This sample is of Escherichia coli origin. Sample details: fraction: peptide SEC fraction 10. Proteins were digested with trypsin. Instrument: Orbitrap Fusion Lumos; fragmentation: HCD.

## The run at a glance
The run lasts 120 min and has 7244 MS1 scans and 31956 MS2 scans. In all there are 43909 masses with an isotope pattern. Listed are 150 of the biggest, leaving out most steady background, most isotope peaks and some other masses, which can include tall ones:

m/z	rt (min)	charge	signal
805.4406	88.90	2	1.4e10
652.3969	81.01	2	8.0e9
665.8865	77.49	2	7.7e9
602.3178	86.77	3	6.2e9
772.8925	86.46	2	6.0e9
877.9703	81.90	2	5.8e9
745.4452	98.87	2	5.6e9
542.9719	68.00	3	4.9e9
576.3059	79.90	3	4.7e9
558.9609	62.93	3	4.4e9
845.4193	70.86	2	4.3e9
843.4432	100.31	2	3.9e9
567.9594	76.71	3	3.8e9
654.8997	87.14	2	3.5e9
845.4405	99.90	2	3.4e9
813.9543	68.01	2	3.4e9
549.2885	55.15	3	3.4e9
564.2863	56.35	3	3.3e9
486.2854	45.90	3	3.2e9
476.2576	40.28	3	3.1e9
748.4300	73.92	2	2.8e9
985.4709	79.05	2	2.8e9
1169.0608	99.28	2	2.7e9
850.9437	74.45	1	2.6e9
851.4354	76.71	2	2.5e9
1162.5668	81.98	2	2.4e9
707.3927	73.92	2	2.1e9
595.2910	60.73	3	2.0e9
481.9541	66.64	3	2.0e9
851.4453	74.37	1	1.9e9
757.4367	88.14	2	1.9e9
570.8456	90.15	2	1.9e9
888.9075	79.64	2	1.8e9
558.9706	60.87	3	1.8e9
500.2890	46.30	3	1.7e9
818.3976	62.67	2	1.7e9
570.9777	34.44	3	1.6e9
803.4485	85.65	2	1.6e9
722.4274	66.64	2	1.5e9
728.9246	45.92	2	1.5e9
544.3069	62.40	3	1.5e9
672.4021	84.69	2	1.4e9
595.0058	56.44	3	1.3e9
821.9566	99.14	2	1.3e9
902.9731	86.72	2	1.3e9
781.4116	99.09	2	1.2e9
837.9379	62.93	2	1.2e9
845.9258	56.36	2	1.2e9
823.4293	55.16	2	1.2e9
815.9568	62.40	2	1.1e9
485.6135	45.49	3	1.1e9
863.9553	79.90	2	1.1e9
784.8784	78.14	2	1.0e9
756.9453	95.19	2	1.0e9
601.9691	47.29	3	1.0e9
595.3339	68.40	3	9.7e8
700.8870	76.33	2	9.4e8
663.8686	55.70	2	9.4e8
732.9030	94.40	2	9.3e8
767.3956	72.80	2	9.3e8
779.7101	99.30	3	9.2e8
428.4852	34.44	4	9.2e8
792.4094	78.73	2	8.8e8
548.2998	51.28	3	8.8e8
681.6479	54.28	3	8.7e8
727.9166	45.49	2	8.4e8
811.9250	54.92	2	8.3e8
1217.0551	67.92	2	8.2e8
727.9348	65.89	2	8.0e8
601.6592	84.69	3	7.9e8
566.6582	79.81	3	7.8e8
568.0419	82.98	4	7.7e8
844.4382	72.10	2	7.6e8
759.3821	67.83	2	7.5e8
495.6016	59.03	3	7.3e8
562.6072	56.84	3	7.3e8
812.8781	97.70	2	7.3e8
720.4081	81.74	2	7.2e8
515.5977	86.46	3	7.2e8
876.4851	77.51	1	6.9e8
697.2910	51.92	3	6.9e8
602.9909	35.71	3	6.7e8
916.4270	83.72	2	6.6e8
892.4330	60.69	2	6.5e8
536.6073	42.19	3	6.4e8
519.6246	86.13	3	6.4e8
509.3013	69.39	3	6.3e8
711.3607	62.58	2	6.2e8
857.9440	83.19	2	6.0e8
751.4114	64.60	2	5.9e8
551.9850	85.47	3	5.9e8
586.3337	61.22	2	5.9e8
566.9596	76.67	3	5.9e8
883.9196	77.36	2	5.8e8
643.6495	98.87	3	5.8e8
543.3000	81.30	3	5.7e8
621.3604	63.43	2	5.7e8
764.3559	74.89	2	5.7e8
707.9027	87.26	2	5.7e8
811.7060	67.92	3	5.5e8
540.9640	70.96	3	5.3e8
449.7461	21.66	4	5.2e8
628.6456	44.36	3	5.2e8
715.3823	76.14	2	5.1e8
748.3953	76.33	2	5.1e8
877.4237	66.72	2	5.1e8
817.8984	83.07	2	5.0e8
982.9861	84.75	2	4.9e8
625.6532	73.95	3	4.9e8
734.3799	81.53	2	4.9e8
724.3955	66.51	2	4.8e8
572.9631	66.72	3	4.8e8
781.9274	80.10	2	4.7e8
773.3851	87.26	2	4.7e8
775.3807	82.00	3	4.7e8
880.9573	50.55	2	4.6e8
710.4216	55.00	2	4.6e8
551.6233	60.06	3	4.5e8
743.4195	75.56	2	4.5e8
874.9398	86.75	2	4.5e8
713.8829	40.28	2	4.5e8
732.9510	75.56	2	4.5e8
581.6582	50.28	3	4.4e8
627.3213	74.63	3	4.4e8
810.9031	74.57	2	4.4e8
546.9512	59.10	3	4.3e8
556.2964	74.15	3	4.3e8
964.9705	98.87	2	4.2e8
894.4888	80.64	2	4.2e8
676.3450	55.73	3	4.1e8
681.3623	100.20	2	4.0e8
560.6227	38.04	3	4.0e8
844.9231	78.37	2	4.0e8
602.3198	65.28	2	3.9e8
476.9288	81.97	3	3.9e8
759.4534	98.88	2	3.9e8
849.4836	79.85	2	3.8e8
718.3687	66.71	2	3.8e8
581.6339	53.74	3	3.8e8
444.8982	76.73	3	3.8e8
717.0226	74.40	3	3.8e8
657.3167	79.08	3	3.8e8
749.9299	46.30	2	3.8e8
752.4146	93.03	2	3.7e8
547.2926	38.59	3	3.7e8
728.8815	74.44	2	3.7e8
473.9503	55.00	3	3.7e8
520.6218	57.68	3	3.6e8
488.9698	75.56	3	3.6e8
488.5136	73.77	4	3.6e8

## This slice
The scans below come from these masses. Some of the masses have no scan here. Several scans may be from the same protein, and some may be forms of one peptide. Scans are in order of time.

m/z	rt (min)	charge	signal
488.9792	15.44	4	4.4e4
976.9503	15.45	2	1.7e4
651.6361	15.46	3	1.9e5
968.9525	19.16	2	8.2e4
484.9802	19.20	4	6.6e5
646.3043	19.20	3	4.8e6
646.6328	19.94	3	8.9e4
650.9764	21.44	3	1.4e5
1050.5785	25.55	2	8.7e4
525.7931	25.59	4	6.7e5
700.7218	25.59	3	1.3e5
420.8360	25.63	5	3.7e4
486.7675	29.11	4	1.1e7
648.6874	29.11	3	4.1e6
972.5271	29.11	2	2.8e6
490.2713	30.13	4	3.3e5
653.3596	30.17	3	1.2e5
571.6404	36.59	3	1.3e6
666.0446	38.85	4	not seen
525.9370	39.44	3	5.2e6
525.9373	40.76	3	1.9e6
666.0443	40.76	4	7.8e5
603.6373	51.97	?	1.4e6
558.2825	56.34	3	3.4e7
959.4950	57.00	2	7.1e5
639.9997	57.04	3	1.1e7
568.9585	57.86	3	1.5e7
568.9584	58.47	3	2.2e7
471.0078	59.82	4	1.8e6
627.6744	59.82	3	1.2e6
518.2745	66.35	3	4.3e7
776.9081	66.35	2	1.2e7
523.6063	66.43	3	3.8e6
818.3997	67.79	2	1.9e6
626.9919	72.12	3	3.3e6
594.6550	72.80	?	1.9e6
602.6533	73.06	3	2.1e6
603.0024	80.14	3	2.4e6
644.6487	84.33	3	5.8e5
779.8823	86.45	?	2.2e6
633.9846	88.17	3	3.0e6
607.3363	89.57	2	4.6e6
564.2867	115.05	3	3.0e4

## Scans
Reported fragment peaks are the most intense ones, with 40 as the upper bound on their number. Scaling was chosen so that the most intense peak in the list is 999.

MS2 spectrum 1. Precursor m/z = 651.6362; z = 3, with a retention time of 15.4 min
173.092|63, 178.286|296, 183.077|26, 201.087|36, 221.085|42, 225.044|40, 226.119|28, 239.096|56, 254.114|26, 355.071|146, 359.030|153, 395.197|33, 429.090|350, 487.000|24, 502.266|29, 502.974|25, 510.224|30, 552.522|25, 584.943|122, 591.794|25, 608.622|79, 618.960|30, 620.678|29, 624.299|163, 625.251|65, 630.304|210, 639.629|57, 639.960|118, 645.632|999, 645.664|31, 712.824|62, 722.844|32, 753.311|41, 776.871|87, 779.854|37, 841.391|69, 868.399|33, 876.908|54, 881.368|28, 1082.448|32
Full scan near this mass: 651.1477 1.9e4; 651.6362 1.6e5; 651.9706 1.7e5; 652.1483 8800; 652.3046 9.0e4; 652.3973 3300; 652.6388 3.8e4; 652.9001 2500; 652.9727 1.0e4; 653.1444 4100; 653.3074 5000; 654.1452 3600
Leading candidate: EAAEKDKVSNQQDDM(ox)TK
Estimated probability: 0.99
Alternatives: none close
Interpreted peaks:
| m/z | ion |
|---|---|
| 395.197 | y3 |
| 510.224 | y4 |
| 625.251 | y5 |
| 753.311 | y6 |
| 881.368 | y7 |
| 1082.448 | y9 |
| 712.824 | y12^2+ |
| 776.871 | y13^2+ |
| 841.391 | y14^2+ |
| 876.908 | y15^2+ |
| 584.943 | y15^3+ |
| 608.622 | y16^3+ |
| 201.087 | b2 |
| 779.854 | b14^2+ |
| 868.399 | y15-NH3^2+ |
| 183.077 | b2-H2O |
| 254.114 | b3-H2O |
| 591.794 | b11-H2O^2+ |
| 173.092 | a2 |
| 630.304 | precursor-CH4SO^3+ |
| 645.632 | precursor-H2O^3+ |

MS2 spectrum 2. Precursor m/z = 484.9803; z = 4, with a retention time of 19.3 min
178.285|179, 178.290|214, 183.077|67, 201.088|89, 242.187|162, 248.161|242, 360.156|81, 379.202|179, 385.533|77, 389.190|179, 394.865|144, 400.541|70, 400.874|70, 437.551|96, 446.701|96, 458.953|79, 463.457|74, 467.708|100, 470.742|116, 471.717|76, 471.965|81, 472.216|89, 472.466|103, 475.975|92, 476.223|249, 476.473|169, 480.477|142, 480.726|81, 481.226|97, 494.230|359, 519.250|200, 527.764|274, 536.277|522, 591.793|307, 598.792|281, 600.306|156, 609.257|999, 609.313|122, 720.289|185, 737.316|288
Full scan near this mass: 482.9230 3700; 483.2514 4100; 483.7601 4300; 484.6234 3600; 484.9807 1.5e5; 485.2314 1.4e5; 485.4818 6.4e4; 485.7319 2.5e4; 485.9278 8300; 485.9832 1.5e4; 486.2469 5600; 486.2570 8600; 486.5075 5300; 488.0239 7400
Compared with scan 1, this peptide measures about 15.99 Da lighter. The peaks in common include that scan's b2. Shifted by that mass: scan 1's y3 to 379.202, y4 to 494.230, y5 to 609.257, y6 to 737.316.
Leading candidate: EAAEKDKVSNQQDDMTK
Estimated probability: 0.90
Alternatives: none close
Interpreted peaks:
| m/z | ion |
|---|---|
| 248.161 | y2 |
| 379.202 | y3 |
| 494.230 | y4 |
| 609.257 | y5 |
| 737.316 | y6 |
| 201.088 | b2 |
| 476.223 | y4-H2O |
| 720.289 | y6-NH3 |
| 360.156 | y6-H2O^2+ |
| 183.077 | b2-H2O |
| 470.742 | b9-H2O^2+ |
| 527.764 | b10-H2O^2+ |
| 591.793 | b11-H2O^2+ |
| 480.477 | precursor-H2O^4+ |
| 480.726 | precursor-NH3^4+ |

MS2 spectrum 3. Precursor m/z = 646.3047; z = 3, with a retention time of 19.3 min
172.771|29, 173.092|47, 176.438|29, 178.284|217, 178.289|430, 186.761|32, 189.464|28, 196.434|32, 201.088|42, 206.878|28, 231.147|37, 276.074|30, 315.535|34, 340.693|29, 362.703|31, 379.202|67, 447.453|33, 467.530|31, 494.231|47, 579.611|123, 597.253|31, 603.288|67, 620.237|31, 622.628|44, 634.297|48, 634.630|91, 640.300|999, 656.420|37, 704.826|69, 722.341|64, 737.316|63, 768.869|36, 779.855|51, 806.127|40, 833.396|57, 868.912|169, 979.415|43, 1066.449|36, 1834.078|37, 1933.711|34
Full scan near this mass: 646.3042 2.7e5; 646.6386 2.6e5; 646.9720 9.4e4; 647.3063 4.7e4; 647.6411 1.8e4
Same neutral mass as scan 2, at another charge and at about the same time. Recurring here: scan 2's b2, y3, y4 and y6.
Leading candidate: EAAEKDKVSNQQDDMTK
Estimated probability: 0.99
Alternatives: none close
Interpreted peaks:
| m/z | ion |
|---|---|
| 379.202 | y3 |
| 494.231 | y4 |
| 737.316 | y6 |
| 979.415 | y8 |
| 1066.449 | y9 |
| 704.826 | y12^2+ |
| 768.869 | y13^2+ |
| 833.396 | y14^2+ |
| 868.912 | y15^2+ |
| 579.611 | y15^3+ |
| 603.288 | y16^3+ |
| 201.088 | b2 |
| 722.341 | b13^2+ |
| 779.855 | b14^2+ |
| 173.092 | a2 |
| 640.300 | precursor-H2O^3+ |

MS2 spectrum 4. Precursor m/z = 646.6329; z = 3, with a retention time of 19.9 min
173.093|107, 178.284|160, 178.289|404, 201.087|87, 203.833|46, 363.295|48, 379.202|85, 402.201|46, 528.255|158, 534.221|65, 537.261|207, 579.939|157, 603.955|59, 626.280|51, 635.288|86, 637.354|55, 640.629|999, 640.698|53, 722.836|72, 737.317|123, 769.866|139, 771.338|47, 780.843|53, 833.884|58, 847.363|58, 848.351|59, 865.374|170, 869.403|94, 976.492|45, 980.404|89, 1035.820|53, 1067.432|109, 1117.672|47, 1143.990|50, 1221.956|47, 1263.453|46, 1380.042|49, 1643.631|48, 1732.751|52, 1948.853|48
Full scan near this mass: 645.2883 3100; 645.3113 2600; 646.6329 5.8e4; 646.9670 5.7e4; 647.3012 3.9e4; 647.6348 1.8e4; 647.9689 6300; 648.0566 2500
Against scan 3, this peptide measures about 0.98 Da heavier. Recurring here: that scan's b2, y3 and y6. Moved by the same mass, divided by the ion's charge: scan 3's b13^2+ to 722.836, y8 to 980.404, y9 to 1067.432, y14^2+ to 833.884, y15^2+ to 869.403.
Leading candidate: EAAEKDKVSN(deam)QQDDMTK
Estimated probability: 0.99
Alternatives: none close
Interpreted peaks:
| m/z | ion |
|---|---|
| 379.202 | y3 |
| 737.317 | y6 |
| 865.374 | y7 |
| 980.404 | y8 |
| 1067.432 | y9 |
| 534.221 | y9^2+ |
| 833.884 | y14^2+ |
| 869.403 | y15^2+ |
| 579.939 | y15^3+ |
| 201.087 | b2 |
| 537.261 | b10^2+ |
| 722.836 | b13^2+ |
| 847.363 | y7-H2O |
| 848.351 | y7-NH3 |
| 626.280 | b6-H2O |
| 528.255 | b10-H2O^2+ |
| 771.338 | b14-H2O^2+ |
| 173.093 | a2 |
| 640.629 | precursor-H2O^3+ |

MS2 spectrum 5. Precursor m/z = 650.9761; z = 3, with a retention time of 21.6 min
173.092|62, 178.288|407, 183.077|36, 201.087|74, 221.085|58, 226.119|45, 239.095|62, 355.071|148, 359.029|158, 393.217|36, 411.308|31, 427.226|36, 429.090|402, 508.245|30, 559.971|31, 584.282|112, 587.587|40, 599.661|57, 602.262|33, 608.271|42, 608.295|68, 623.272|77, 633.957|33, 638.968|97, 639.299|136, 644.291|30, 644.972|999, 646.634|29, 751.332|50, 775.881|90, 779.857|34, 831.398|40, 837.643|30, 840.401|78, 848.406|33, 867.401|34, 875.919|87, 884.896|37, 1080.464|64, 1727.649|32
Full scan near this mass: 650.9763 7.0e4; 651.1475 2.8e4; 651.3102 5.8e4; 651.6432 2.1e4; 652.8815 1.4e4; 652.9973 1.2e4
Leading candidate: unknown

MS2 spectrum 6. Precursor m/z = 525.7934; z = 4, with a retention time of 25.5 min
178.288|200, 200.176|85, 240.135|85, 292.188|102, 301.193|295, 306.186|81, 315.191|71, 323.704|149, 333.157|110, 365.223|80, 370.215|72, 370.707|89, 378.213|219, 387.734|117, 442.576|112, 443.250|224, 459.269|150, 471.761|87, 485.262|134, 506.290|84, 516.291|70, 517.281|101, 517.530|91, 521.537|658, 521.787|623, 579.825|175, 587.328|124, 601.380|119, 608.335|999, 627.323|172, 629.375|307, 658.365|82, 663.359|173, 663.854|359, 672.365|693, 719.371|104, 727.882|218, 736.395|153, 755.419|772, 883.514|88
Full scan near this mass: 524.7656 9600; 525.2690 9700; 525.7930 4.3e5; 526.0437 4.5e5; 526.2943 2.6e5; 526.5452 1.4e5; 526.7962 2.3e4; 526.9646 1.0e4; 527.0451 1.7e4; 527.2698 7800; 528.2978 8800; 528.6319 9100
Leading candidate: RKGSSLQQGFQKPAQAVNR
Estimated probability: 0.99
Alternatives: none close
Interpreted peaks:
| m/z | ion |
|---|---|
| 459.269 | y4 |
| 587.328 | y5 |
| 658.365 | y6 |
| 755.419 | y7 |
| 378.213 | y7^2+ |
| 883.514 | y8 |
| 506.290 | y9^2+ |
| 579.825 | y10^2+ |
| 608.335 | y11^2+ |
| 672.365 | y12^2+ |
| 736.395 | y13^2+ |
| 516.291 | b5 |
| 629.375 | b6 |
| 315.191 | b6^2+ |
| 443.250 | b8^2+ |
| 471.761 | b9^2+ |
| 663.854 | y12-NH3^2+ |
| 727.882 | y13-NH3^2+ |
| 306.186 | b6-H2O^2+ |
| 370.215 | b7-H2O^2+ |
| 370.707 | b7-NH3^2+ |
| 601.380 | a6 |
| 521.537 | precursor-NH3^4+ |
| 333.157 | int QGF |
| 521.787 | precursor-NH3^4+ 13C |

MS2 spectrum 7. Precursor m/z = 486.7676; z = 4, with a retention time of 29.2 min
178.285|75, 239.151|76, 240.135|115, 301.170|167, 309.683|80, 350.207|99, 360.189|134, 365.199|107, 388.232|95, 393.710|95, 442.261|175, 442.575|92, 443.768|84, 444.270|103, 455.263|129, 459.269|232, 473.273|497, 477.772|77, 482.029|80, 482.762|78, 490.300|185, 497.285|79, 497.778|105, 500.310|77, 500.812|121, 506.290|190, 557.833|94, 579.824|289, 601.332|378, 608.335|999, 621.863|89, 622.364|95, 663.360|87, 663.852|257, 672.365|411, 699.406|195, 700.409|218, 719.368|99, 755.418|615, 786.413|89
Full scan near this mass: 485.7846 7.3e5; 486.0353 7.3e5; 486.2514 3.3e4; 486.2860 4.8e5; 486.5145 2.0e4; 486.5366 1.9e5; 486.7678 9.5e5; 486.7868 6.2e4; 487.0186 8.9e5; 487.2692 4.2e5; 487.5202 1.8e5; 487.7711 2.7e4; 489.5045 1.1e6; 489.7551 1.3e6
Against scan 6, this peptide measures about 156.10 Da lighter. Shared peaks include that scan's y4, y7, y9^2+, y10^2+, y11^2+ and y12^2+. Moved by the same mass, divided by the ion's charge: scan 6's b5 to 360.189 (b4 here), b6 to 473.273 (b5 here), b8^2+ to 365.199 (b7^2+ here), b9^2+ to 393.710 (b8^2+ here).
Leading candidate: KGSSLQQGFQKPAQAVNR
Estimated probability: 0.99
Alternatives: none close
Interpreted peaks:
| m/z | ion |
|---|---|
| 388.232 | y3 |
| 459.269 | y4 |
| 755.418 | y7 |
| 442.261 | y8^2+ |
| 506.290 | y9^2+ |
| 579.824 | y10^2+ |
| 608.335 | y11^2+ |
| 672.365 | y12^2+ |
| 360.189 | b4 |
| 473.273 | b5 |
| 601.332 | b6 |
| 301.170 | b6^2+ |
| 365.199 | b7^2+ |
| 786.413 | b8 |
| 393.710 | b8^2+ |
| 497.778 | y9-NH3^2+ |
| 663.852 | y12-NH3^2+ |
| 455.263 | b5-H2O |

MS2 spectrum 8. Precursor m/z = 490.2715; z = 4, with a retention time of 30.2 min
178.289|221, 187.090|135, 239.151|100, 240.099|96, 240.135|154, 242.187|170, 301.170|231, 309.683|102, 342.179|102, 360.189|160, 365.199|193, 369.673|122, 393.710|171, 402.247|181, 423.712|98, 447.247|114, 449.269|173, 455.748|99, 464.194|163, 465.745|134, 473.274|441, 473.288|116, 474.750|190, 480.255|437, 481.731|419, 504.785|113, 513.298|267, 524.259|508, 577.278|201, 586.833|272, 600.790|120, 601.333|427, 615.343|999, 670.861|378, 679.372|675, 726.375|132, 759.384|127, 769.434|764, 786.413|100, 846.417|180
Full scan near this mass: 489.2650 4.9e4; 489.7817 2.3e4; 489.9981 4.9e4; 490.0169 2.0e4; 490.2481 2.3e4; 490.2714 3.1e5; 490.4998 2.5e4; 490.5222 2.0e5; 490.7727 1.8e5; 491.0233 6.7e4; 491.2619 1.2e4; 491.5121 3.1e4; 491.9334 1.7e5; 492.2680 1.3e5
Against scan 7, the neutral mass is about 14.02 Da heavier. Shared peaks include scan 7's b4, b5, b6, b6^2+, b7^2+, b8 and b8^2+. Moved by the same mass, divided by the ion's charge: scan 7's y3 to 402.247, y4 to 473.288, y7 to 769.434, y8^2+ to 449.269, y9^2+ to 513.298.
Leading candidate: KGSSLQQGFQKPAQAVNR(me)
Estimated probability: 0.85
Alternatives: none close
Interpreted peaks:
| m/z | ion |
|---|---|
| 402.247 | y3 |
| 473.288 | y4 |
| 769.434 | y7 |
| 449.269 | y8^2+ |
| 513.298 | y9^2+ |
| 586.833 | y10^2+ |
| 615.343 | y11^2+ |
| 360.189 | b4 |
| 473.274 | b5 |
| 601.333 | b6 |
| 301.170 | b6^2+ |
| 365.199 | b7^2+ |
| 786.413 | b8 |
| 393.710 | b8^2+ |
| 679.372 | b13^2+ |
| 504.785 | y9-NH3^2+ |
| 342.179 | b4-H2O |
| 670.861 | b13-NH3^2+ |

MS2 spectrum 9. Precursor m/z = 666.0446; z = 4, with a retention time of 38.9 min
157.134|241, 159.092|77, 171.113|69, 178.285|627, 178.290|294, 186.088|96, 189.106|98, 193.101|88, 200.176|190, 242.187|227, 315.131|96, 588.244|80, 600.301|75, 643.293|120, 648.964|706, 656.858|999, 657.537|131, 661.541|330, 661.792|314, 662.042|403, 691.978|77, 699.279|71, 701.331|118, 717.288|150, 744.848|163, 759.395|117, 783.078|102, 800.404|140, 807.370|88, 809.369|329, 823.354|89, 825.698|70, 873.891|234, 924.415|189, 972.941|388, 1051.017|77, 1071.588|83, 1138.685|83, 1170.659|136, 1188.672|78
Leading candidate: unknown

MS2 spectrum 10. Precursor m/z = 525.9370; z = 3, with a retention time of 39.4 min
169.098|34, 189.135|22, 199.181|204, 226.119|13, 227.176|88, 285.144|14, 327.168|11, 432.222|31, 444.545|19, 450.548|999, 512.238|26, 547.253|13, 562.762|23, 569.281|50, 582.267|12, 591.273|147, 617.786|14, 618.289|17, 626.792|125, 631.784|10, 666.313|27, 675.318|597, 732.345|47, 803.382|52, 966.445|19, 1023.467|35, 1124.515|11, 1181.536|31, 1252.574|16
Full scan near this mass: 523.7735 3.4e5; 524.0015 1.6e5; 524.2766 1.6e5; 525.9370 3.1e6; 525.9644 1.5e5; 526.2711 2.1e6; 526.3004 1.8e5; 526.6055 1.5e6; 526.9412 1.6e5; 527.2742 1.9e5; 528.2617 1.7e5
Leading candidate: LIPAGTGYAYHQDR(me)
Estimated probability: 0.50
Alternatives: LIPAGTGYAYHQD(me)R (prob. 0.35)
The site of the modification is ambiguous.
Interpreted peaks under the best match:
| m/z | ion |
|---|---|
| 189.135 | y1 |
| 432.222 | y3 |
| 569.281 | y4 |
| 285.144 | y4^2+ |
| 732.345 | y5 |
| 803.382 | y6 |
| 966.445 | y7 |
| 1023.467 | y8 |
| 512.238 | y8^2+ |
| 1124.515 | y9 |
| 562.762 | y9^2+ |
| 1181.536 | y10 |
| 591.273 | y10^2+ |
| 1252.574 | y11 |
| 626.792 | y11^2+ |
| 675.318 | y12^2+ |
| 450.548 | y12^3+ |
| 227.176 | b2 |
| 582.267 | y10-H2O^2+ |
| 617.786 | y11-H2O^2+ |
| 666.313 | y12-H2O^2+ |
| 199.181 | a2 |
| 169.098 | int PA |
| 226.119 | int PAG |
| 327.168 | int PAGT |
| 547.253 | int PAGTGY |
| 618.289 | y11-H2O^2+ 13C |

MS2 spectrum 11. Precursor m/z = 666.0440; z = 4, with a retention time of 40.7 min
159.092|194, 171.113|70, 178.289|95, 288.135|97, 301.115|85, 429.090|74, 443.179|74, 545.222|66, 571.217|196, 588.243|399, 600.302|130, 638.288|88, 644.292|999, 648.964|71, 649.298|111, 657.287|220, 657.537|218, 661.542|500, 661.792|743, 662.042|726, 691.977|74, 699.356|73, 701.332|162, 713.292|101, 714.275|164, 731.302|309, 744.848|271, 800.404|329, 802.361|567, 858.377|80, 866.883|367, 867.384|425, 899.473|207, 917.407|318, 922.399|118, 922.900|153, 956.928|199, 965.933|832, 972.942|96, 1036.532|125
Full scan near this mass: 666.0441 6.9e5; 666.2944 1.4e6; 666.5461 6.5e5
Leading candidate: WTDNAE(me)PTEDSSDYHVTTSQHAR
Estimated probability: 0.90
Alternatives: none close
Interpreted peaks:
| m/z | ion |
|---|---|
| 699.356 | y6 |
| 800.404 | y7 |
| 899.473 | y8 |
| 1036.532 | y9 |
| 600.302 | y10^2+ |
| 701.332 | y12^2+ |
| 744.848 | y13^2+ |
| 802.361 | y14^2+ |
| 866.883 | y15^2+ |
| 917.407 | y16^2+ |
| 965.933 | y17^2+ |
| 644.292 | y17^3+ |
| 691.977 | y18^3+ |
| 288.135 | b2 |
| 588.243 | b5 |
| 731.302 | b6 |
| 649.298 | y11-NH3^2+ |
| 858.377 | y15-NH3^2+ |
| 956.928 | y17-H2O^2+ |
| 571.217 | b5-NH3 |
| 713.292 | b6-H2O |
| 714.275 | b6-NH3 |
| 661.542 | precursor-H2O^4+ |
| 661.792 | precursor-NH3^4+ |
| 301.115 | int DNA |
| 443.179 | int PTED |
| 159.092 | imm(W) |
| 662.042 | precursor-NH3^4+ 13C |
| 867.384 | y15^2+ 13C |

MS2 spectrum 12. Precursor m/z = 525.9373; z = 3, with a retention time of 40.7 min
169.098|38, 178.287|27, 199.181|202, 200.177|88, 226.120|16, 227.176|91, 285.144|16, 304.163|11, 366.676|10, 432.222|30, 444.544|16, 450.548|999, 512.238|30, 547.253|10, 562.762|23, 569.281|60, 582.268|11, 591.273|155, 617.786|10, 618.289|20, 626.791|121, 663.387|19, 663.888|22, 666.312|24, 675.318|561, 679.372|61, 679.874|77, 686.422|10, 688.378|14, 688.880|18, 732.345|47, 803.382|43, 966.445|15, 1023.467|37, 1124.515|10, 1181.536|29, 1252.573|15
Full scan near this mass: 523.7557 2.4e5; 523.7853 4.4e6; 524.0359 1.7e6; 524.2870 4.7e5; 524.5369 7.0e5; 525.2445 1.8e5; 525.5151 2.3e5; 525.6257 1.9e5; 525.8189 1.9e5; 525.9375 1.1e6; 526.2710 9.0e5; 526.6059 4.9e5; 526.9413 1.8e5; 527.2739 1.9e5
Leading candidate: unassigned

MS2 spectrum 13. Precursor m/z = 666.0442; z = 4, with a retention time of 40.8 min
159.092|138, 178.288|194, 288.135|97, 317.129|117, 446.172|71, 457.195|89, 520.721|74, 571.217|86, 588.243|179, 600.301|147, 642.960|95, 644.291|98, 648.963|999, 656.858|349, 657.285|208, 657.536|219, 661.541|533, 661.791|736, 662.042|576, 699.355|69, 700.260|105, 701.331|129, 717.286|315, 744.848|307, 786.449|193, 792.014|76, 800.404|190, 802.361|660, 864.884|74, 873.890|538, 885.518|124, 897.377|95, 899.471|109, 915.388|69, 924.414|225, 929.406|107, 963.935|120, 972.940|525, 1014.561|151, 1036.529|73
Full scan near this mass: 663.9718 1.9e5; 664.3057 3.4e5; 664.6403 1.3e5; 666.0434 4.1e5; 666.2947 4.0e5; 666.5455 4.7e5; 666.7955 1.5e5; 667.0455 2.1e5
Same precursor as scan 11 and at about the same time. A modification may sit on another residue here, which would move the fragments between the two sites. The peaks in common include that scan's y6, y7, y8, y9, y10^2+, y12^2+, y13^2+ and y14^2+.
Leading candidate: WTDNAEPTE(me)DSSDYHVTTSQHAR
Estimated probability: 0.90
Alternatives: none close
Interpreted peaks:
| m/z | ion |
|---|---|
| 699.355 | y6 |
| 800.404 | y7 |
| 899.471 | y8 |
| 1036.529 | y9 |
| 600.301 | y10^2+ |
| 701.331 | y12^2+ |
| 744.848 | y13^2+ |
| 802.361 | y14^2+ |
| 873.890 | y15^2+ |
| 924.414 | y16^2+ |
| 972.940 | y17^2+ |
| 648.963 | y17^3+ |
| 792.014 | y21^3+ |
| 288.135 | b2 |
| 588.243 | b5 |
| 717.286 | b6 |
| 915.388 | b8 |
| 864.884 | y15-H2O^2+ |
| 963.935 | y17-H2O^2+ |
| 571.217 | b5-NH3 |
| 700.260 | b6-NH3 |
| 897.377 | b8-H2O |
| 661.541 | precursor-H2O^4+ |
| 661.791 | precursor-NH3^4+ |
| 457.195 | int PTE(me)D |
| 159.092 | imm(W) |
| 662.042 | precursor-NH3^4+ 13C |

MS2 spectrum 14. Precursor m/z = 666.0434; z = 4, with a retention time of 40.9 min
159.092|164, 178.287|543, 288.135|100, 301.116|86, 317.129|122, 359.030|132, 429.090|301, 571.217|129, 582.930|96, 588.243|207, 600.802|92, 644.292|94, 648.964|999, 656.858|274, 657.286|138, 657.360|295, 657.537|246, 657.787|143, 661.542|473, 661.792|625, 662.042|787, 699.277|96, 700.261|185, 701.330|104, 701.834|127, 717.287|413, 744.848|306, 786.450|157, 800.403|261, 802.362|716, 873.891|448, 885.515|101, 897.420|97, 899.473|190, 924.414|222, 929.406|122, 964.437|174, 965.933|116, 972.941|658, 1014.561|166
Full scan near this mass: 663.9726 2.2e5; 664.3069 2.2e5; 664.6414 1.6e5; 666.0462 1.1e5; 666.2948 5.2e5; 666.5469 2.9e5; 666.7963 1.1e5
Leading candidate: WTDNAEPTE(me)DSSDYHVTTSQHAR
Estimated probability: 0.40
Alternatives: none close
Interpreted peaks:
| m/z | ion |
|---|---|
| 800.403 | y7 |
| 899.473 | y8 |
| 701.330 | y12^2+ |
| 744.848 | y13^2+ |
| 802.362 | y14^2+ |
| 873.891 | y15^2+ |
| 582.930 | y15^3+ |
| 924.414 | y16^2+ |
| 972.941 | y17^2+ |
| 648.964 | y17^3+ |
| 288.135 | b2 |
| 588.243 | b5 |
| 717.287 | b6 |
| 571.217 | b5-NH3 |
| 699.277 | b6-H2O |
| 700.261 | b6-NH3 |
| 661.542 | precursor-H2O^4+ |
| 661.792 | precursor-NH3^4+ |
| 301.116 | int DNA |
| 159.092 | imm(W) |
| 662.042 | precursor-NH3^4+ 13C |
| 701.834 | y12^2+ 13C |

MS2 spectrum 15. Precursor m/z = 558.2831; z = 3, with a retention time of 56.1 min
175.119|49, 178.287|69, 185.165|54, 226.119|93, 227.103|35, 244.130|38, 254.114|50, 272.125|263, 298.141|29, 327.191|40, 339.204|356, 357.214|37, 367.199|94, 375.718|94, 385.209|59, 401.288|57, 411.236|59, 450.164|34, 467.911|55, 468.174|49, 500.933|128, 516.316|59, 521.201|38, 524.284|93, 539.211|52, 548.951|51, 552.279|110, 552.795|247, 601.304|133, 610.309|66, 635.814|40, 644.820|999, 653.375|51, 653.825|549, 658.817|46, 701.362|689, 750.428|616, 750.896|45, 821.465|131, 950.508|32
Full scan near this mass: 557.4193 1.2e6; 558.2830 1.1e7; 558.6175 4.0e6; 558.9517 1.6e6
Leading candidate: GDVISD(-h2o)GPEAPHDILR
Estimated probability: 0.45
Alternatives: GDVIS(-h2o)DGPEAPHDILR (prob. 0.40)
The site of the modification is ambiguous.
Interpreted peaks under the best match:
| m/z | ion |
|---|---|
| 175.119 | y1 |
| 401.288 | y3 |
| 516.316 | y4 |
| 653.375 | y5 |
| 327.191 | y5^2+ |
| 750.428 | y6 |
| 375.718 | y6^2+ |
| 821.465 | y7 |
| 411.236 | y7^2+ |
| 950.508 | y8 |
| 524.284 | y9^2+ |
| 552.795 | y10^2+ |
| 601.304 | y11^2+ |
| 644.820 | y12^2+ |
| 701.362 | y13^2+ |
| 467.911 | y13^3+ |
| 750.896 | y14^2+ |
| 500.933 | y14^3+ |
| 272.125 | b3 |
| 385.209 | b4 |
| 635.814 | y12-H2O^2+ |
| 254.114 | b3-H2O |
| 367.199 | b4-H2O |
| 244.130 | a3 |
| 357.214 | a4 |
| 552.279 | precursor-H2O^3+ |
| 227.103 | int PE |
| 298.141 | int ISD(-h2o) |

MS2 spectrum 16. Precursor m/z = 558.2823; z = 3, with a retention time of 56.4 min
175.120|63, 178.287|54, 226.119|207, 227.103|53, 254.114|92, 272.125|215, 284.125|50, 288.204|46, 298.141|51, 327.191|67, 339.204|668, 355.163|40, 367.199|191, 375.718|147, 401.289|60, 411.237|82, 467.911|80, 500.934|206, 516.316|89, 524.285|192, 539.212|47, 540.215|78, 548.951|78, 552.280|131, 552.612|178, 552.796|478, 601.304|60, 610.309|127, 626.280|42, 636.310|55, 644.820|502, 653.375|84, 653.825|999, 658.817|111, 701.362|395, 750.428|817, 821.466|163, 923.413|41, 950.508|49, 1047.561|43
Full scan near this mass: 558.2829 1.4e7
Leading candidate: GDVIS(-h2o)DGPEAPHDILR
Estimated probability: 0.65
Alternatives: GDVISD(-h2o)GPEAPHDILR (prob. 0.15)
The site of the modification is ambiguous.
Interpreted peaks under the best match:
| m/z | ion |
|---|---|
| 175.120 | y1 |
| 288.204 | y2 |
| 401.289 | y3 |
| 516.316 | y4 |
| 653.375 | y5 |
| 327.191 | y5^2+ |
| 750.428 | y6 |
| 375.718 | y6^2+ |
| 821.466 | y7 |
| 411.237 | y7^2+ |
| 950.508 | y8 |
| 1047.561 | y9 |
| 524.285 | y9^2+ |
| 552.796 | y10^2+ |
| 610.309 | y11^2+ |
| 644.820 | y12^2+ |
| 701.362 | y13^2+ |
| 467.911 | y13^3+ |
| 500.934 | y14^3+ |
| 272.125 | b3 |
| 626.280 | b7 |
| 923.413 | b10 |
| 601.304 | y11-H2O^2+ |
| 636.310 | y12-NH3^2+ |
| 254.114 | b3-H2O |
| 367.199 | b4-H2O |
| 552.280 | precursor-H2O^3+ |
| 552.612 | precursor-NH3^3+ |
| 227.103 | int PE |
| 284.125 | int GPE |
| 298.141 | int IS(-h2o)D |
| 355.163 | int IS(-h2o)DG |

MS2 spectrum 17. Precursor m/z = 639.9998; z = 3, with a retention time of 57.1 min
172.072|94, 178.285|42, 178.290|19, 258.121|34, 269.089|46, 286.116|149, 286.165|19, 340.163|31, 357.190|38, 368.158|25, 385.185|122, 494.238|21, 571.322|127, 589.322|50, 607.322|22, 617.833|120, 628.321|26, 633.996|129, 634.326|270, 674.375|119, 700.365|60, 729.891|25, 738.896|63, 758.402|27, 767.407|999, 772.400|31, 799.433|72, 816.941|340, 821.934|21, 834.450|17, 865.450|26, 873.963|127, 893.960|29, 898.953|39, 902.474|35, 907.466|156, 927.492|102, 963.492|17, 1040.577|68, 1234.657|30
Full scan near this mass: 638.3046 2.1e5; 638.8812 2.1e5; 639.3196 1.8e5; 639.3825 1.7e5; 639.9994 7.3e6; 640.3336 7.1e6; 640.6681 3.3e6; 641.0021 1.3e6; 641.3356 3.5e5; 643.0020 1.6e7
Leading candidate: NGNVGEIGHIQVEPLGER
Estimated probability: 0.99
Alternatives: none close
Interpreted peaks:
| m/z | ion |
|---|---|
| 571.322 | y5 |
| 286.165 | y5^2+ |
| 700.365 | y6 |
| 799.433 | y7 |
| 927.492 | y8 |
| 1040.577 | y9 |
| 589.322 | y10^2+ |
| 1234.657 | y11 |
| 617.833 | y11^2+ |
| 674.375 | y12^2+ |
| 738.896 | y13^2+ |
| 767.407 | y14^2+ |
| 816.941 | y15^2+ |
| 873.963 | y16^2+ |
| 902.474 | y17^2+ |
| 172.072 | b2 |
| 286.116 | b3 |
| 385.185 | b4 |
| 729.891 | y13-H2O^2+ |
| 758.402 | y14-H2O^2+ |
| 865.450 | y16-NH3^2+ |
| 893.960 | y17-NH3^2+ |
| 269.089 | b3-NH3 |
| 368.158 | b4-NH3 |
| 258.121 | a3 |
| 357.190 | a4 |
| 633.996 | precursor-H2O^3+ |
| 634.326 | precursor-NH3^3+ |

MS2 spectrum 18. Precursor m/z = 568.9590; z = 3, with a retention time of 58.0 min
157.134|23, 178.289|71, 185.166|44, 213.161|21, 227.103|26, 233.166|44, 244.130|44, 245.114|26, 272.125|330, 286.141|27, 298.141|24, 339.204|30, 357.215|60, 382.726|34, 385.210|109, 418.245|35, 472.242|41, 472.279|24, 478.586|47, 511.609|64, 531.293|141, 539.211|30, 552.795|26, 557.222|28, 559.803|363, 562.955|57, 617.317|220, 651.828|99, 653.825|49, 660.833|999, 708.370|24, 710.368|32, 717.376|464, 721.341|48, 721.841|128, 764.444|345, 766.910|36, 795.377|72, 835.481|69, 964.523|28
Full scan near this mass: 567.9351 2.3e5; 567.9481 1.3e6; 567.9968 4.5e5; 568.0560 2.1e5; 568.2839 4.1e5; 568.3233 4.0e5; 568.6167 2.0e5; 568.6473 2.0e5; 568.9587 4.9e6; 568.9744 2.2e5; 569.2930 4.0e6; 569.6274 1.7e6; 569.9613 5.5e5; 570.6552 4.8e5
Leading candidate: unassigned

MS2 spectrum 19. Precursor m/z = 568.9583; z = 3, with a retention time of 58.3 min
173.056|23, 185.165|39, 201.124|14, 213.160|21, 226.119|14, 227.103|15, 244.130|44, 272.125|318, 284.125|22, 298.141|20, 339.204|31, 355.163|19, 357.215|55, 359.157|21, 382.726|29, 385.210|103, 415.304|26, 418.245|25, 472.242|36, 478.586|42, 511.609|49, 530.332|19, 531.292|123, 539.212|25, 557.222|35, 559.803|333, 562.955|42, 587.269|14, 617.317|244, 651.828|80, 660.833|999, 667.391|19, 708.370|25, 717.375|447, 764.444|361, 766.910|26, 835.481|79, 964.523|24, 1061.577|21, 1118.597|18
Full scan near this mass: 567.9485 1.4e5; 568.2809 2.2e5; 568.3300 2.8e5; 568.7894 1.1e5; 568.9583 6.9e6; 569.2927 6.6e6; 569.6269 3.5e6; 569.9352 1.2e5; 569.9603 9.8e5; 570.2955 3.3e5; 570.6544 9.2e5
Leading candidate: GDVISDGPEAPHDILR(me)
Estimated probability: 0.60
Alternatives: GDVISDGPEAPHD(me)ILR (prob. 0.25)
The site of the modification is ambiguous.
Interpreted peaks under the best match:
| m/z | ion |
|---|---|
| 415.304 | y3 |
| 530.332 | y4 |
| 667.391 | y5 |
| 764.444 | y6 |
| 382.726 | y6^2+ |
| 835.481 | y7 |
| 418.245 | y7^2+ |
| 964.523 | y8 |
| 1061.577 | y9 |
| 531.292 | y9^2+ |
| 1118.597 | y10 |
| 559.803 | y10^2+ |
| 617.317 | y11^2+ |
| 660.833 | y12^2+ |
| 717.375 | y13^2+ |
| 478.586 | y13^3+ |
| 766.910 | y14^2+ |
| 511.609 | y14^3+ |
| 173.056 | b2 |
| 272.125 | b3 |
| 385.210 | b4 |
| 472.242 | b5 |
| 587.269 | b6 |
| 651.828 | y12-H2O^2+ |
| 708.370 | y13-H2O^2+ |
| 244.130 | a3 |
| 357.215 | a4 |
| 562.955 | precursor-H2O^3+ |
| 185.165 | int VI-CO |
| 201.124 | int IS |
| 213.160 | int VI |
| 227.103 | int PE |
| 284.125 | int GPE |
| 298.141 | int PEA |
| 355.163 | int GPEA |

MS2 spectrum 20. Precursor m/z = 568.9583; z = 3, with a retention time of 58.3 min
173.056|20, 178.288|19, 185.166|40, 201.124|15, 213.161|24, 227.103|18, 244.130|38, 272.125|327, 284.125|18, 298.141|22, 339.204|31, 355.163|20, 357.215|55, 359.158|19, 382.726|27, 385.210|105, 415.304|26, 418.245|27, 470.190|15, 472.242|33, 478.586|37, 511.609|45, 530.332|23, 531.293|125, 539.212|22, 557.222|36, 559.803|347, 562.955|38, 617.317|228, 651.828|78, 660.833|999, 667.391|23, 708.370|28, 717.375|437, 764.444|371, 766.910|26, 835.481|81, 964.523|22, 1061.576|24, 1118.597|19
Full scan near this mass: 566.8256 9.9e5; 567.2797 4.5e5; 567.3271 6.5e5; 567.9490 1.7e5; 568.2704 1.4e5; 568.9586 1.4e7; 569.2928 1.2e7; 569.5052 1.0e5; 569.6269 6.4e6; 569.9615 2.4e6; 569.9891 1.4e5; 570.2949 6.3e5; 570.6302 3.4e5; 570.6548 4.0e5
Leading candidate: GDVISDGPEAPHDILR(me)
Estimated probability: 0.60
Alternatives: GDVISDGPEAPHD(me)ILR (prob. 0.30)
The site of the modification is ambiguous.
Interpreted peaks under the best match:
| m/z | ion |
|---|---|
| 415.304 | y3 |
| 530.332 | y4 |
| 667.391 | y5 |
| 764.444 | y6 |
| 382.726 | y6^2+ |
| 835.481 | y7 |
| 418.245 | y7^2+ |
| 964.523 | y8 |
| 1061.576 | y9 |
| 531.293 | y9^2+ |
| 1118.597 | y10 |
| 559.803 | y10^2+ |
| 617.317 | y11^2+ |
| 660.833 | y12^2+ |
| 717.375 | y13^2+ |
| 478.586 | y13^3+ |
| 766.910 | y14^2+ |
| 511.609 | y14^3+ |
| 173.056 | b2 |
| 272.125 | b3 |
| 385.210 | b4 |
| 472.242 | b5 |
| 651.828 | y12-H2O^2+ |
| 708.370 | y13-H2O^2+ |
| 244.130 | a3 |
| 357.215 | a4 |
| 562.955 | precursor-H2O^3+ |
| 185.166 | int VI-CO |
| 201.124 | int IS |
| 213.161 | int VI |
| 227.103 | int PE |
| 284.125 | int GPE |
| 298.141 | int PEA |
| 355.163 | int GPEA |

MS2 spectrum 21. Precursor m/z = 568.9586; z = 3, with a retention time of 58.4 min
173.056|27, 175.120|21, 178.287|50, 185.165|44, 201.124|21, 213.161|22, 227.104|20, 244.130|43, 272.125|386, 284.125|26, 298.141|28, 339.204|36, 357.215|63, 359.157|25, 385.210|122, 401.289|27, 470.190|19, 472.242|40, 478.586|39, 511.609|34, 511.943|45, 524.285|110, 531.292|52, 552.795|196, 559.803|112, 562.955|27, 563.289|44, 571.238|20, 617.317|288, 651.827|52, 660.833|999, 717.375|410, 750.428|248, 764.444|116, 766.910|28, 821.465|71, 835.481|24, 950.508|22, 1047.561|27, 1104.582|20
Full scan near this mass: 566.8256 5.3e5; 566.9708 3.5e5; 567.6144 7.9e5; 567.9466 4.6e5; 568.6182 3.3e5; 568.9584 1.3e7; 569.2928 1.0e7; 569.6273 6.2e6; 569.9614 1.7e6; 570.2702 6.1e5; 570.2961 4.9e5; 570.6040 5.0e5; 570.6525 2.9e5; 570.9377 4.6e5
Leading candidate: no reliable match

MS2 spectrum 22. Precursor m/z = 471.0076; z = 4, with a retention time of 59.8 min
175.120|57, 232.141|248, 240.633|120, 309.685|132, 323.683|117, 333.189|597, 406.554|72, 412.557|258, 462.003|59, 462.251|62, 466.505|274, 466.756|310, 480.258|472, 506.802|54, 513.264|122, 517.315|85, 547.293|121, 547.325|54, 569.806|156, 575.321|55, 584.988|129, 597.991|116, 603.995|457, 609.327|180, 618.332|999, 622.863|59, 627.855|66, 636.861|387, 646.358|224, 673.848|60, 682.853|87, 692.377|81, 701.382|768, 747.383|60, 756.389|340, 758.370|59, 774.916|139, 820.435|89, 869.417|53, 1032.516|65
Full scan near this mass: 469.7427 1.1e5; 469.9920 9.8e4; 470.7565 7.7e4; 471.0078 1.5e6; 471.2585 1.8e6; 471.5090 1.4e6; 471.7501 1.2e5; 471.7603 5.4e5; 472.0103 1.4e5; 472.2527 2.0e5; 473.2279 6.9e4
Leading candidate: AGIKFEPIRPYEFTGR
Estimated probability: 0.99
Alternatives: none close
Interpreted peaks:
| m/z | ion |
|---|---|
| 175.120 | y1 |
| 232.141 | y2 |
| 333.189 | y3 |
| 480.258 | y4 |
| 240.633 | y4^2+ |
| 869.417 | y7 |
| 513.264 | y8^2+ |
| 569.806 | y9^2+ |
| 618.332 | y10^2+ |
| 412.557 | y10^3+ |
| 682.853 | y11^2+ |
| 756.389 | y12^2+ |
| 820.435 | y13^2+ |
| 547.293 | y13^3+ |
| 584.988 | y14^3+ |
| 603.995 | y15^3+ |
| 517.315 | b5 |
| 646.358 | b6 |
| 323.683 | b6^2+ |
| 506.802 | b9^2+ |
| 636.861 | b11^2+ |
| 701.382 | b12^2+ |
| 774.916 | b13^2+ |
| 462.251 | y4-H2O |
| 609.327 | y10-H2O^2+ |
| 673.848 | y11-H2O^2+ |
| 747.383 | y12-H2O^2+ |
| 627.855 | b11-H2O^2+ |
| 692.377 | b12-H2O^2+ |
| 466.505 | precursor-H2O^4+ |
| 466.756 | precursor-NH3^4+ |

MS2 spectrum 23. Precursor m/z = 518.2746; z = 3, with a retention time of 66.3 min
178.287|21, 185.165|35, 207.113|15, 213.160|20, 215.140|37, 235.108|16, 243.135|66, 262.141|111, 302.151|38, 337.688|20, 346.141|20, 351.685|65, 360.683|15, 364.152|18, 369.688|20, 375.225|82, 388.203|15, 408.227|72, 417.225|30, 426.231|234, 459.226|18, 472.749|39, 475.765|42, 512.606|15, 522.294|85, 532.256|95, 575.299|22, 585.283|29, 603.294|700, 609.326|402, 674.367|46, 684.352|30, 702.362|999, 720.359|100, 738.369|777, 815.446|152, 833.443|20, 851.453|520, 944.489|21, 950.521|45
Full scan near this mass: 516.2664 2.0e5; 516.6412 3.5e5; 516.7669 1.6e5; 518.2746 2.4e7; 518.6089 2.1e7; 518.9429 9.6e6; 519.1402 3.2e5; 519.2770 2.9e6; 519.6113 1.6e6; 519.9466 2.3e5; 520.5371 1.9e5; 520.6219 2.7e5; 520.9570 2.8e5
Leading candidate: KGMASGAVIESFLDK
Estimated probability: 0.99
Alternatives: none close
Interpreted peaks:
| m/z | ion |
|---|---|
| 262.141 | y2 |
| 375.225 | y3 |
| 522.294 | y4 |
| 609.326 | y5 |
| 738.369 | y6 |
| 369.688 | y6^2+ |
| 851.453 | y7 |
| 426.231 | y7^2+ |
| 950.521 | y8 |
| 475.765 | y8^2+ |
| 684.352 | y13^2+ |
| 388.203 | b4 |
| 532.256 | b6 |
| 603.294 | b7 |
| 302.151 | b7^2+ |
| 702.362 | b8 |
| 351.685 | b8^2+ |
| 815.446 | b9 |
| 408.227 | b9^2+ |
| 944.489 | b10 |
| 472.749 | b10^2+ |
| 720.359 | y6-H2O |
| 360.683 | y6-H2O^2+ |
| 833.443 | y7-H2O |
| 417.225 | y7-H2O^2+ |
| 585.283 | b7-H2O |
| 575.299 | a7 |
| 674.367 | a8 |
| 185.165 | int VI-CO |
| 207.113 | int SF-CO |
| 213.160 | int VI |
| 215.140 | int IE-CO |
| 235.108 | int SF |
| 243.135 | int IE |
| 346.141 | int ESF-H2O |
| 364.152 | int ESF |

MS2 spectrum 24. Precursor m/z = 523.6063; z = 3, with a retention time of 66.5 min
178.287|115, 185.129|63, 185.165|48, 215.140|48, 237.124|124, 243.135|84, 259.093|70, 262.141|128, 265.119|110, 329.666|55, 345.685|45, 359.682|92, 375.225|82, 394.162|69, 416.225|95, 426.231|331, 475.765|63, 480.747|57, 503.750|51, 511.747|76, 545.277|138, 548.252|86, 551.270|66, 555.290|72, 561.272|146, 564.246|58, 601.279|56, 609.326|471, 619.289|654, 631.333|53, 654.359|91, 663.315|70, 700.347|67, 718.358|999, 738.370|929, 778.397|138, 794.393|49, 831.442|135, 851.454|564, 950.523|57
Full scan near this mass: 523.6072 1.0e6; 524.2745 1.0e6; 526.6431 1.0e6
Relative to scan 23, the neutral mass is about 16.00 Da heavier. Recurring here: that scan's y2, y3, y5, y6, y7, y7^2+, y8 and y8^2+. Shifted by that mass, divided by the ion's charge: scan 23's b6 to 548.252, b7 to 619.289, b8 to 718.358, b8^2+ to 359.682, b9 to 831.442.
Leading candidate: KGM(ox)ASGAVIESFLDK
Estimated probability: 0.99
Alternatives: none close
Interpreted peaks:
| m/z | ion |
|---|---|
| 262.141 | y2 |
| 375.225 | y3 |
| 609.326 | y5 |
| 738.370 | y6 |
| 851.454 | y7 |
| 426.231 | y7^2+ |
| 950.523 | y8 |
| 475.765 | y8^2+ |
| 548.252 | b6 |
| 619.289 | b7 |
| 718.358 | b8 |
| 359.682 | b8^2+ |
| 831.442 | b9 |
| 416.225 | b9^2+ |
| 480.747 | b10^2+ |
| 555.290 | b7-CH4SO |
| 601.279 | b7-H2O |
| 654.359 | b8-CH4SO |
| 700.347 | b8-H2O |
| 215.140 | int IE-CO |
| 243.135 | int IE |

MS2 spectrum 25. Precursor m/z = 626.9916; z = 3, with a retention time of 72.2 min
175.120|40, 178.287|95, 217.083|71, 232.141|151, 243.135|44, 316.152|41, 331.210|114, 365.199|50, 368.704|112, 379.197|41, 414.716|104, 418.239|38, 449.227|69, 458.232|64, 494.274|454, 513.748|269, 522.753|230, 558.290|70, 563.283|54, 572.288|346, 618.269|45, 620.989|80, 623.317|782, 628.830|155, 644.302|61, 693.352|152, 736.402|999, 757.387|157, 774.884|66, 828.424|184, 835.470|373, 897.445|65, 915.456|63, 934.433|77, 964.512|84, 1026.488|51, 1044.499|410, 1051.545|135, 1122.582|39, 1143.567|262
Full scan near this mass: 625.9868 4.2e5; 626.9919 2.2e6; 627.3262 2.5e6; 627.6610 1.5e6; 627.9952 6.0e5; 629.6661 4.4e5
Leading candidate: AANKGDSLASEVIEYVGR
Estimated probability: 0.99
Alternatives: none close
Interpreted peaks:
| m/z | ion |
|---|---|
| 175.120 | y1 |
| 232.141 | y2 |
| 331.210 | y3 |
| 494.274 | y4 |
| 623.317 | y5 |
| 736.402 | y6 |
| 368.704 | y6^2+ |
| 835.470 | y7 |
| 418.239 | y7^2+ |
| 964.512 | y8 |
| 1051.545 | y9 |
| 1122.582 | y10 |
| 644.302 | b7 |
| 757.387 | b8 |
| 379.197 | b8^2+ |
| 828.424 | b9 |
| 414.716 | b9^2+ |
| 915.456 | b10 |
| 458.232 | b10^2+ |
| 1044.499 | b11 |
| 522.753 | b11^2+ |
| 1143.567 | b12 |
| 572.288 | b12^2+ |
| 628.830 | b13^2+ |
| 693.352 | b14^2+ |
| 774.884 | b15^2+ |
| 897.445 | b10-H2O |
| 449.227 | b10-H2O^2+ |
| 1026.488 | b11-H2O |
| 513.748 | b11-H2O^2+ |
| 563.283 | b12-H2O^2+ |
| 620.989 | precursor-H2O^3+ |
| 217.083 | int SE |
| 243.135 | int IE |
| 316.152 | int DSL |

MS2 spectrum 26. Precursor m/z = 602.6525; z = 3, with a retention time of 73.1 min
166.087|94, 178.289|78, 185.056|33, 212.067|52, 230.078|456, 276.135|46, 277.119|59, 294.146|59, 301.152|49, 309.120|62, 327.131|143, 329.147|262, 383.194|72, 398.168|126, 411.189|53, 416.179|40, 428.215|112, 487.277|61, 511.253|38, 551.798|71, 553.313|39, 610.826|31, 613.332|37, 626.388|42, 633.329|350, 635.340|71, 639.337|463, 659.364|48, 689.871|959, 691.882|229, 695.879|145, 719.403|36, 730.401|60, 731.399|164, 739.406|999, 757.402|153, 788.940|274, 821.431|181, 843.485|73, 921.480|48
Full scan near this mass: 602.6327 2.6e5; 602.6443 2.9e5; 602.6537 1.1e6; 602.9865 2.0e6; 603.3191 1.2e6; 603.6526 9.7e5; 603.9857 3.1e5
Leading candidate: DNVVIYEGELE(me)SLRR
Estimated probability: 0.15
Alternatives: DNVVIYEGE(me)LESLRR (prob. 0.15); DNVVIYEGELESLR(me)R (prob. 0.05)
The site of the modification is ambiguous.
Interpreted peaks under the best match:
| m/z | ion |
|---|---|
| 487.277 | y8^2+ |
| 551.798 | y9^2+ |
| 633.329 | y10^2+ |
| 689.871 | y11^2+ |
| 739.406 | y12^2+ |
| 788.940 | y13^2+ |
| 230.078 | b2 |
| 329.147 | b3 |
| 428.215 | b4 |
| 730.401 | y12-H2O^2+ |
| 212.067 | b2-H2O |
| 411.189 | b4-NH3 |
| 301.152 | a3 |

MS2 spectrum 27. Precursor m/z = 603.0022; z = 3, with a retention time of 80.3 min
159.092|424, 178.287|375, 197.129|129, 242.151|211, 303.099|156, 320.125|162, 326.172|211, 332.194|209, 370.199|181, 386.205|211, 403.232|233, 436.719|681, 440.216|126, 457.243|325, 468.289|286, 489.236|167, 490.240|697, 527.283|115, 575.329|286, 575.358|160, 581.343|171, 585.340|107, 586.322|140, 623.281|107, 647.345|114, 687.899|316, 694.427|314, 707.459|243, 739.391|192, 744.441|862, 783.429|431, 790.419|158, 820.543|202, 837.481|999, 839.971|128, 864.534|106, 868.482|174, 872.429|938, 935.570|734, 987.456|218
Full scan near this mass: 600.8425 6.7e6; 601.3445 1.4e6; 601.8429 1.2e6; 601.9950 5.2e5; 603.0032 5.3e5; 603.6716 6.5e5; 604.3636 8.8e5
Leading candidate: AGIIRPVLDPARDLWD
Estimated probability: 0.99
Alternatives: none close
Interpreted peaks:
| m/z | ion |
|---|---|
| 320.125 | y2 |
| 872.429 | y7 |
| 436.719 | y7^2+ |
| 987.456 | y8 |
| 783.429 | y13^2+ |
| 839.971 | y14^2+ |
| 868.482 | y15^2+ |
| 242.151 | b3 |
| 707.459 | b7 |
| 820.543 | b8 |
| 935.570 | b9 |
| 468.289 | b9^2+ |
| 687.899 | b13^2+ |
| 744.441 | b14^2+ |
| 837.481 | b15^2+ |
| 197.129 | int PV |
| 326.172 | int LDP |
| 739.391 | int PARDLW |
| 159.092 | imm(W) |

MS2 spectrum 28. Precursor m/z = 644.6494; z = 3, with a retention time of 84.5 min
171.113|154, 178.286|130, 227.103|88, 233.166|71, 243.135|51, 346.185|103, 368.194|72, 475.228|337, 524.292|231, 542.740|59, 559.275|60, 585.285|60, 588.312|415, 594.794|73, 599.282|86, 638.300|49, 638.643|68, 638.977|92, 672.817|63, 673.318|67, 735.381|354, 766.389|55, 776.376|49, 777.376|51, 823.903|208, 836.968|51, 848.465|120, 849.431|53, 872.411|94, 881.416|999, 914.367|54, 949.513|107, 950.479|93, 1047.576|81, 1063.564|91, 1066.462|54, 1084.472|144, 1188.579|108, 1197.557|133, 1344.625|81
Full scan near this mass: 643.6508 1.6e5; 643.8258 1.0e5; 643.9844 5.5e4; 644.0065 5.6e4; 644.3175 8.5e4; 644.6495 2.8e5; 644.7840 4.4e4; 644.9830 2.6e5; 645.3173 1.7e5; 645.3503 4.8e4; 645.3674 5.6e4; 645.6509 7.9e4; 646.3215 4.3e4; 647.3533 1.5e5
Leading candidate: GIDDNW(diox)HLTLFIENGR
Estimated probability: 0.85
Alternatives: none close
Interpreted peaks:
| m/z | ion |
|---|---|
| 346.185 | y3 |
| 475.228 | y4 |
| 588.312 | y5 |
| 735.381 | y6 |
| 368.194 | y6^2+ |
| 848.465 | y7 |
| 949.513 | y8 |
| 766.389 | y12^2+ |
| 823.903 | y13^2+ |
| 881.416 | y14^2+ |
| 171.113 | b2 |
| 1084.472 | b9 |
| 542.740 | b9^2+ |
| 1197.557 | b10 |
| 599.282 | b10^2+ |
| 1344.625 | b11 |
| 672.817 | b11^2+ |
| 872.411 | y14-H2O^2+ |
| 1066.462 | b9-H2O |
| 638.643 | precursor-H2O^3+ |
| 638.977 | precursor-NH3^3+ |
| 243.135 | int IE |
| 673.318 | b11^2+ 13C |

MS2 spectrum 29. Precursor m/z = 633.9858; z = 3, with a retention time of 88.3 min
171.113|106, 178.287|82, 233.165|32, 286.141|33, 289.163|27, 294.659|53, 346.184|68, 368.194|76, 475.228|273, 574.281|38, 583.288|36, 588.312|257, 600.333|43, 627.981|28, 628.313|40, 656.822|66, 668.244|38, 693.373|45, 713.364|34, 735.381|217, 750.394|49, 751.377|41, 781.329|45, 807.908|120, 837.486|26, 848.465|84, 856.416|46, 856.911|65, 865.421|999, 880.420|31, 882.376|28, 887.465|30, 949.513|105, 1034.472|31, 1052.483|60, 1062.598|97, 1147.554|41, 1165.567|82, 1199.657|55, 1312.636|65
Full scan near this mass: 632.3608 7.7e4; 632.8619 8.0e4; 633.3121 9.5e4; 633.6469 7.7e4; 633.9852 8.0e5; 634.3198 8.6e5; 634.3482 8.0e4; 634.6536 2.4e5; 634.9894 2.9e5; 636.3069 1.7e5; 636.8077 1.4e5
Against scan 28, the neutral mass is about 31.99 Da lighter. The peaks in common include that scan's b2, y3, y4, y5, y6, y6^2+, y7 and y8. Shifted by that mass, divided by the ion's charge: scan 28's b9 to 1052.483, b10 to 1165.567, b10^2+ to 583.288, b11 to 1312.636, b11^2+ to 656.822.
Leading candidate: GIDDNWHLTLFIENGR
Estimated probability: 0.99
Alternatives: none close
Interpreted peaks:
| m/z | ion |
|---|---|
| 346.184 | y3 |
| 475.228 | y4 |
| 588.312 | y5 |
| 294.659 | y5^2+ |
| 735.381 | y6 |
| 368.194 | y6^2+ |
| 848.465 | y7 |
| 949.513 | y8 |
| 1062.598 | y9 |
| 1199.657 | y10 |
| 600.333 | y10^2+ |
| 693.373 | y11^2+ |
| 750.394 | y12^2+ |
| 807.908 | y13^2+ |
| 865.421 | y14^2+ |
| 171.113 | b2 |
| 286.141 | b3 |
| 1052.483 | b9 |
| 1165.567 | b10 |
| 583.288 | b10^2+ |
| 1312.636 | b11 |
| 656.822 | b11^2+ |
| 713.364 | b12^2+ |
| 856.416 | y14-H2O^2+ |
| 856.911 | y14-NH3^2+ |
| 1034.472 | b9-H2O |
| 1147.554 | b10-H2O |
| 574.281 | b10-H2O^2+ |
| 627.981 | precursor-H2O^3+ |
| 628.313 | precursor-NH3^3+ |

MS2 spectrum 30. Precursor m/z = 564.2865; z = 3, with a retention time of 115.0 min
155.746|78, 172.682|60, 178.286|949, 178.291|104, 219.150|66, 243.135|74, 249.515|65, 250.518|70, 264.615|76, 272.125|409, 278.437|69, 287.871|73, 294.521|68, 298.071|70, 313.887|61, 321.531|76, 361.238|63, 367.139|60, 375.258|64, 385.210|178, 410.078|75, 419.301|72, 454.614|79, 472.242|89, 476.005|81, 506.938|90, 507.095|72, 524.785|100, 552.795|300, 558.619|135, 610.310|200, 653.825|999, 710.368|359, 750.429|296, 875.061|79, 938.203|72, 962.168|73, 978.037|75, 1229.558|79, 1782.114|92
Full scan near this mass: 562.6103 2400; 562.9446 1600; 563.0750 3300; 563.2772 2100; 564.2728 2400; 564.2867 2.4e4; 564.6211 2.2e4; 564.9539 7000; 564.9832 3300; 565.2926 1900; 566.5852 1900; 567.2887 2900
Leading candidate: GDVISDGPEAPHDILR
Estimated probability: 0.90
Alternatives: none close
Interpreted peaks:
| m/z | ion |
|---|---|
| 750.429 | y6 |
| 552.795 | y10^2+ |
| 610.310 | y11^2+ |
| 653.825 | y12^2+ |
| 710.368 | y13^2+ |
| 506.938 | y14^3+ |
| 272.125 | b3 |
| 385.210 | b4 |
| 472.242 | b5 |

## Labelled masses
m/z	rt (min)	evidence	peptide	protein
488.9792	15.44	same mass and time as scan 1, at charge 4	EAAEKDKVSNQQDDM(ox)TK	infB
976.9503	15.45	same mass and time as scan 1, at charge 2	EAAEKDKVSNQQDDM(ox)TK	infB
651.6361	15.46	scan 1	EAAEKDKVSNQQDDM(ox)TK	infB
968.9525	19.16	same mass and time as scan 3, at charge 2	EAAEKDKVSNQQDDMTK	infB
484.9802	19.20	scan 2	EAAEKDKVSNQQDDMTK	infB
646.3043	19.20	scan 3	EAAEKDKVSNQQDDMTK	infB
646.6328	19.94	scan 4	EAAEKDKVSN(deam)QQDDMTK	infB
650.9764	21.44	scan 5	not assigned	-
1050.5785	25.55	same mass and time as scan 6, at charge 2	RKGSSLQQGFQKPAQAVNR	infB
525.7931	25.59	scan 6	RKGSSLQQGFQKPAQAVNR	infB
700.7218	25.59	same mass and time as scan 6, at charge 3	RKGSSLQQGFQKPAQAVNR	infB
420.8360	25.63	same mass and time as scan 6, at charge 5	RKGSSLQQGFQKPAQAVNR	infB
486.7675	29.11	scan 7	KGSSLQQGFQKPAQAVNR	infB
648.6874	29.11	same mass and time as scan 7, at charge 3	KGSSLQQGFQKPAQAVNR	infB
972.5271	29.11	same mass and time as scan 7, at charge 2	KGSSLQQGFQKPAQAVNR	infB
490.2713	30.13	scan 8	KGSSLQQGFQKPAQAVNR(me)	infB
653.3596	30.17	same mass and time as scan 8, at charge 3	KGSSLQQGFQKPAQAVNR(me)	infB
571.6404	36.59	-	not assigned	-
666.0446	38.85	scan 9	not assigned	-
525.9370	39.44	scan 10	LIPAGTGYAYHQDR(me) (site uncertain)	rpoC
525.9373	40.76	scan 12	not assigned	-
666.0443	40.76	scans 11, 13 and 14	WTDNAE(me)PTEDSSDYHVTTSQHAR	infB
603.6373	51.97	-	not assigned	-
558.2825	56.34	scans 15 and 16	GDVIS(-h2o)DGPEAPHDILR (site uncertain)	rpoC
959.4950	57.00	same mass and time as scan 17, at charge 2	NGNVGEIGHIQVEPLGER	nagC
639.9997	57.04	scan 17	NGNVGEIGHIQVEPLGER	nagC
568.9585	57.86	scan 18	not assigned	-
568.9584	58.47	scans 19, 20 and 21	GDVISDGPEAPHDILR(me) (site uncertain)	rpoC
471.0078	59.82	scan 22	AGIKFEPIRPYEFTGR	cysI
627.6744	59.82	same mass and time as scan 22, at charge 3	AGIKFEPIRPYEFTGR	cysI
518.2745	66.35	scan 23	KGMASGAVIESFLDK	infB
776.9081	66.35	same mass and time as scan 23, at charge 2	KGMASGAVIESFLDK	infB
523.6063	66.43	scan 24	KGM(ox)ASGAVIESFLDK	infB
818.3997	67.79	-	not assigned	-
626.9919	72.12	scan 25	AANKGDSLASEVIEYVGR	nagC
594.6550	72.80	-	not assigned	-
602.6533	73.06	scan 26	DNVVIYEGELE(me)SLRR (only a guess)	infB, if the peptide is right
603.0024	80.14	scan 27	AGIIRPVLDPARDLWD	cysI
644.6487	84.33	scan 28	GIDDNW(diox)HLTLFIENGR	cysI
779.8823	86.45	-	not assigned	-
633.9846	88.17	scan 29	GIDDNWHLTLFIENGR	cysI
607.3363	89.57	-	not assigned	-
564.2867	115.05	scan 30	GDVISDGPEAPHDILR	rpoC

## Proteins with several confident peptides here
- Scans 1, 2, 3, 4, 6, 7, 8, 11, 13, 23 and 24: 5 peptides of Translation initiation factor IF-2 (infB, P0A706). These scans cover residues 151-167, 215-237, 290-308 and 562-576 of its 890 residues. Scans 14 and 26 may belong here too.
- Scans 10, 15, 16, 19, 20 and 30: 2 peptides of DNA-directed RNA polymerase subunit beta' (rpoC, P0A8T8). These scans cover residues 1207-1222 and 1356-1369 of its 1407 residues.
- Scans 17 and 25: 2 peptides of N-acetylglucosamine repressor (nagC, P0AF22). These scans cover residues 239-256 and 303-320 of its 406 residues.
- Scans 22, 27, 28 and 29: 3 peptides of Sulfite reductase [NADPH] hemoprotein beta-component (cysI, Q8X7U2). These scans cover residues 327-342, 351-366 and 555-570 of its 570 residues.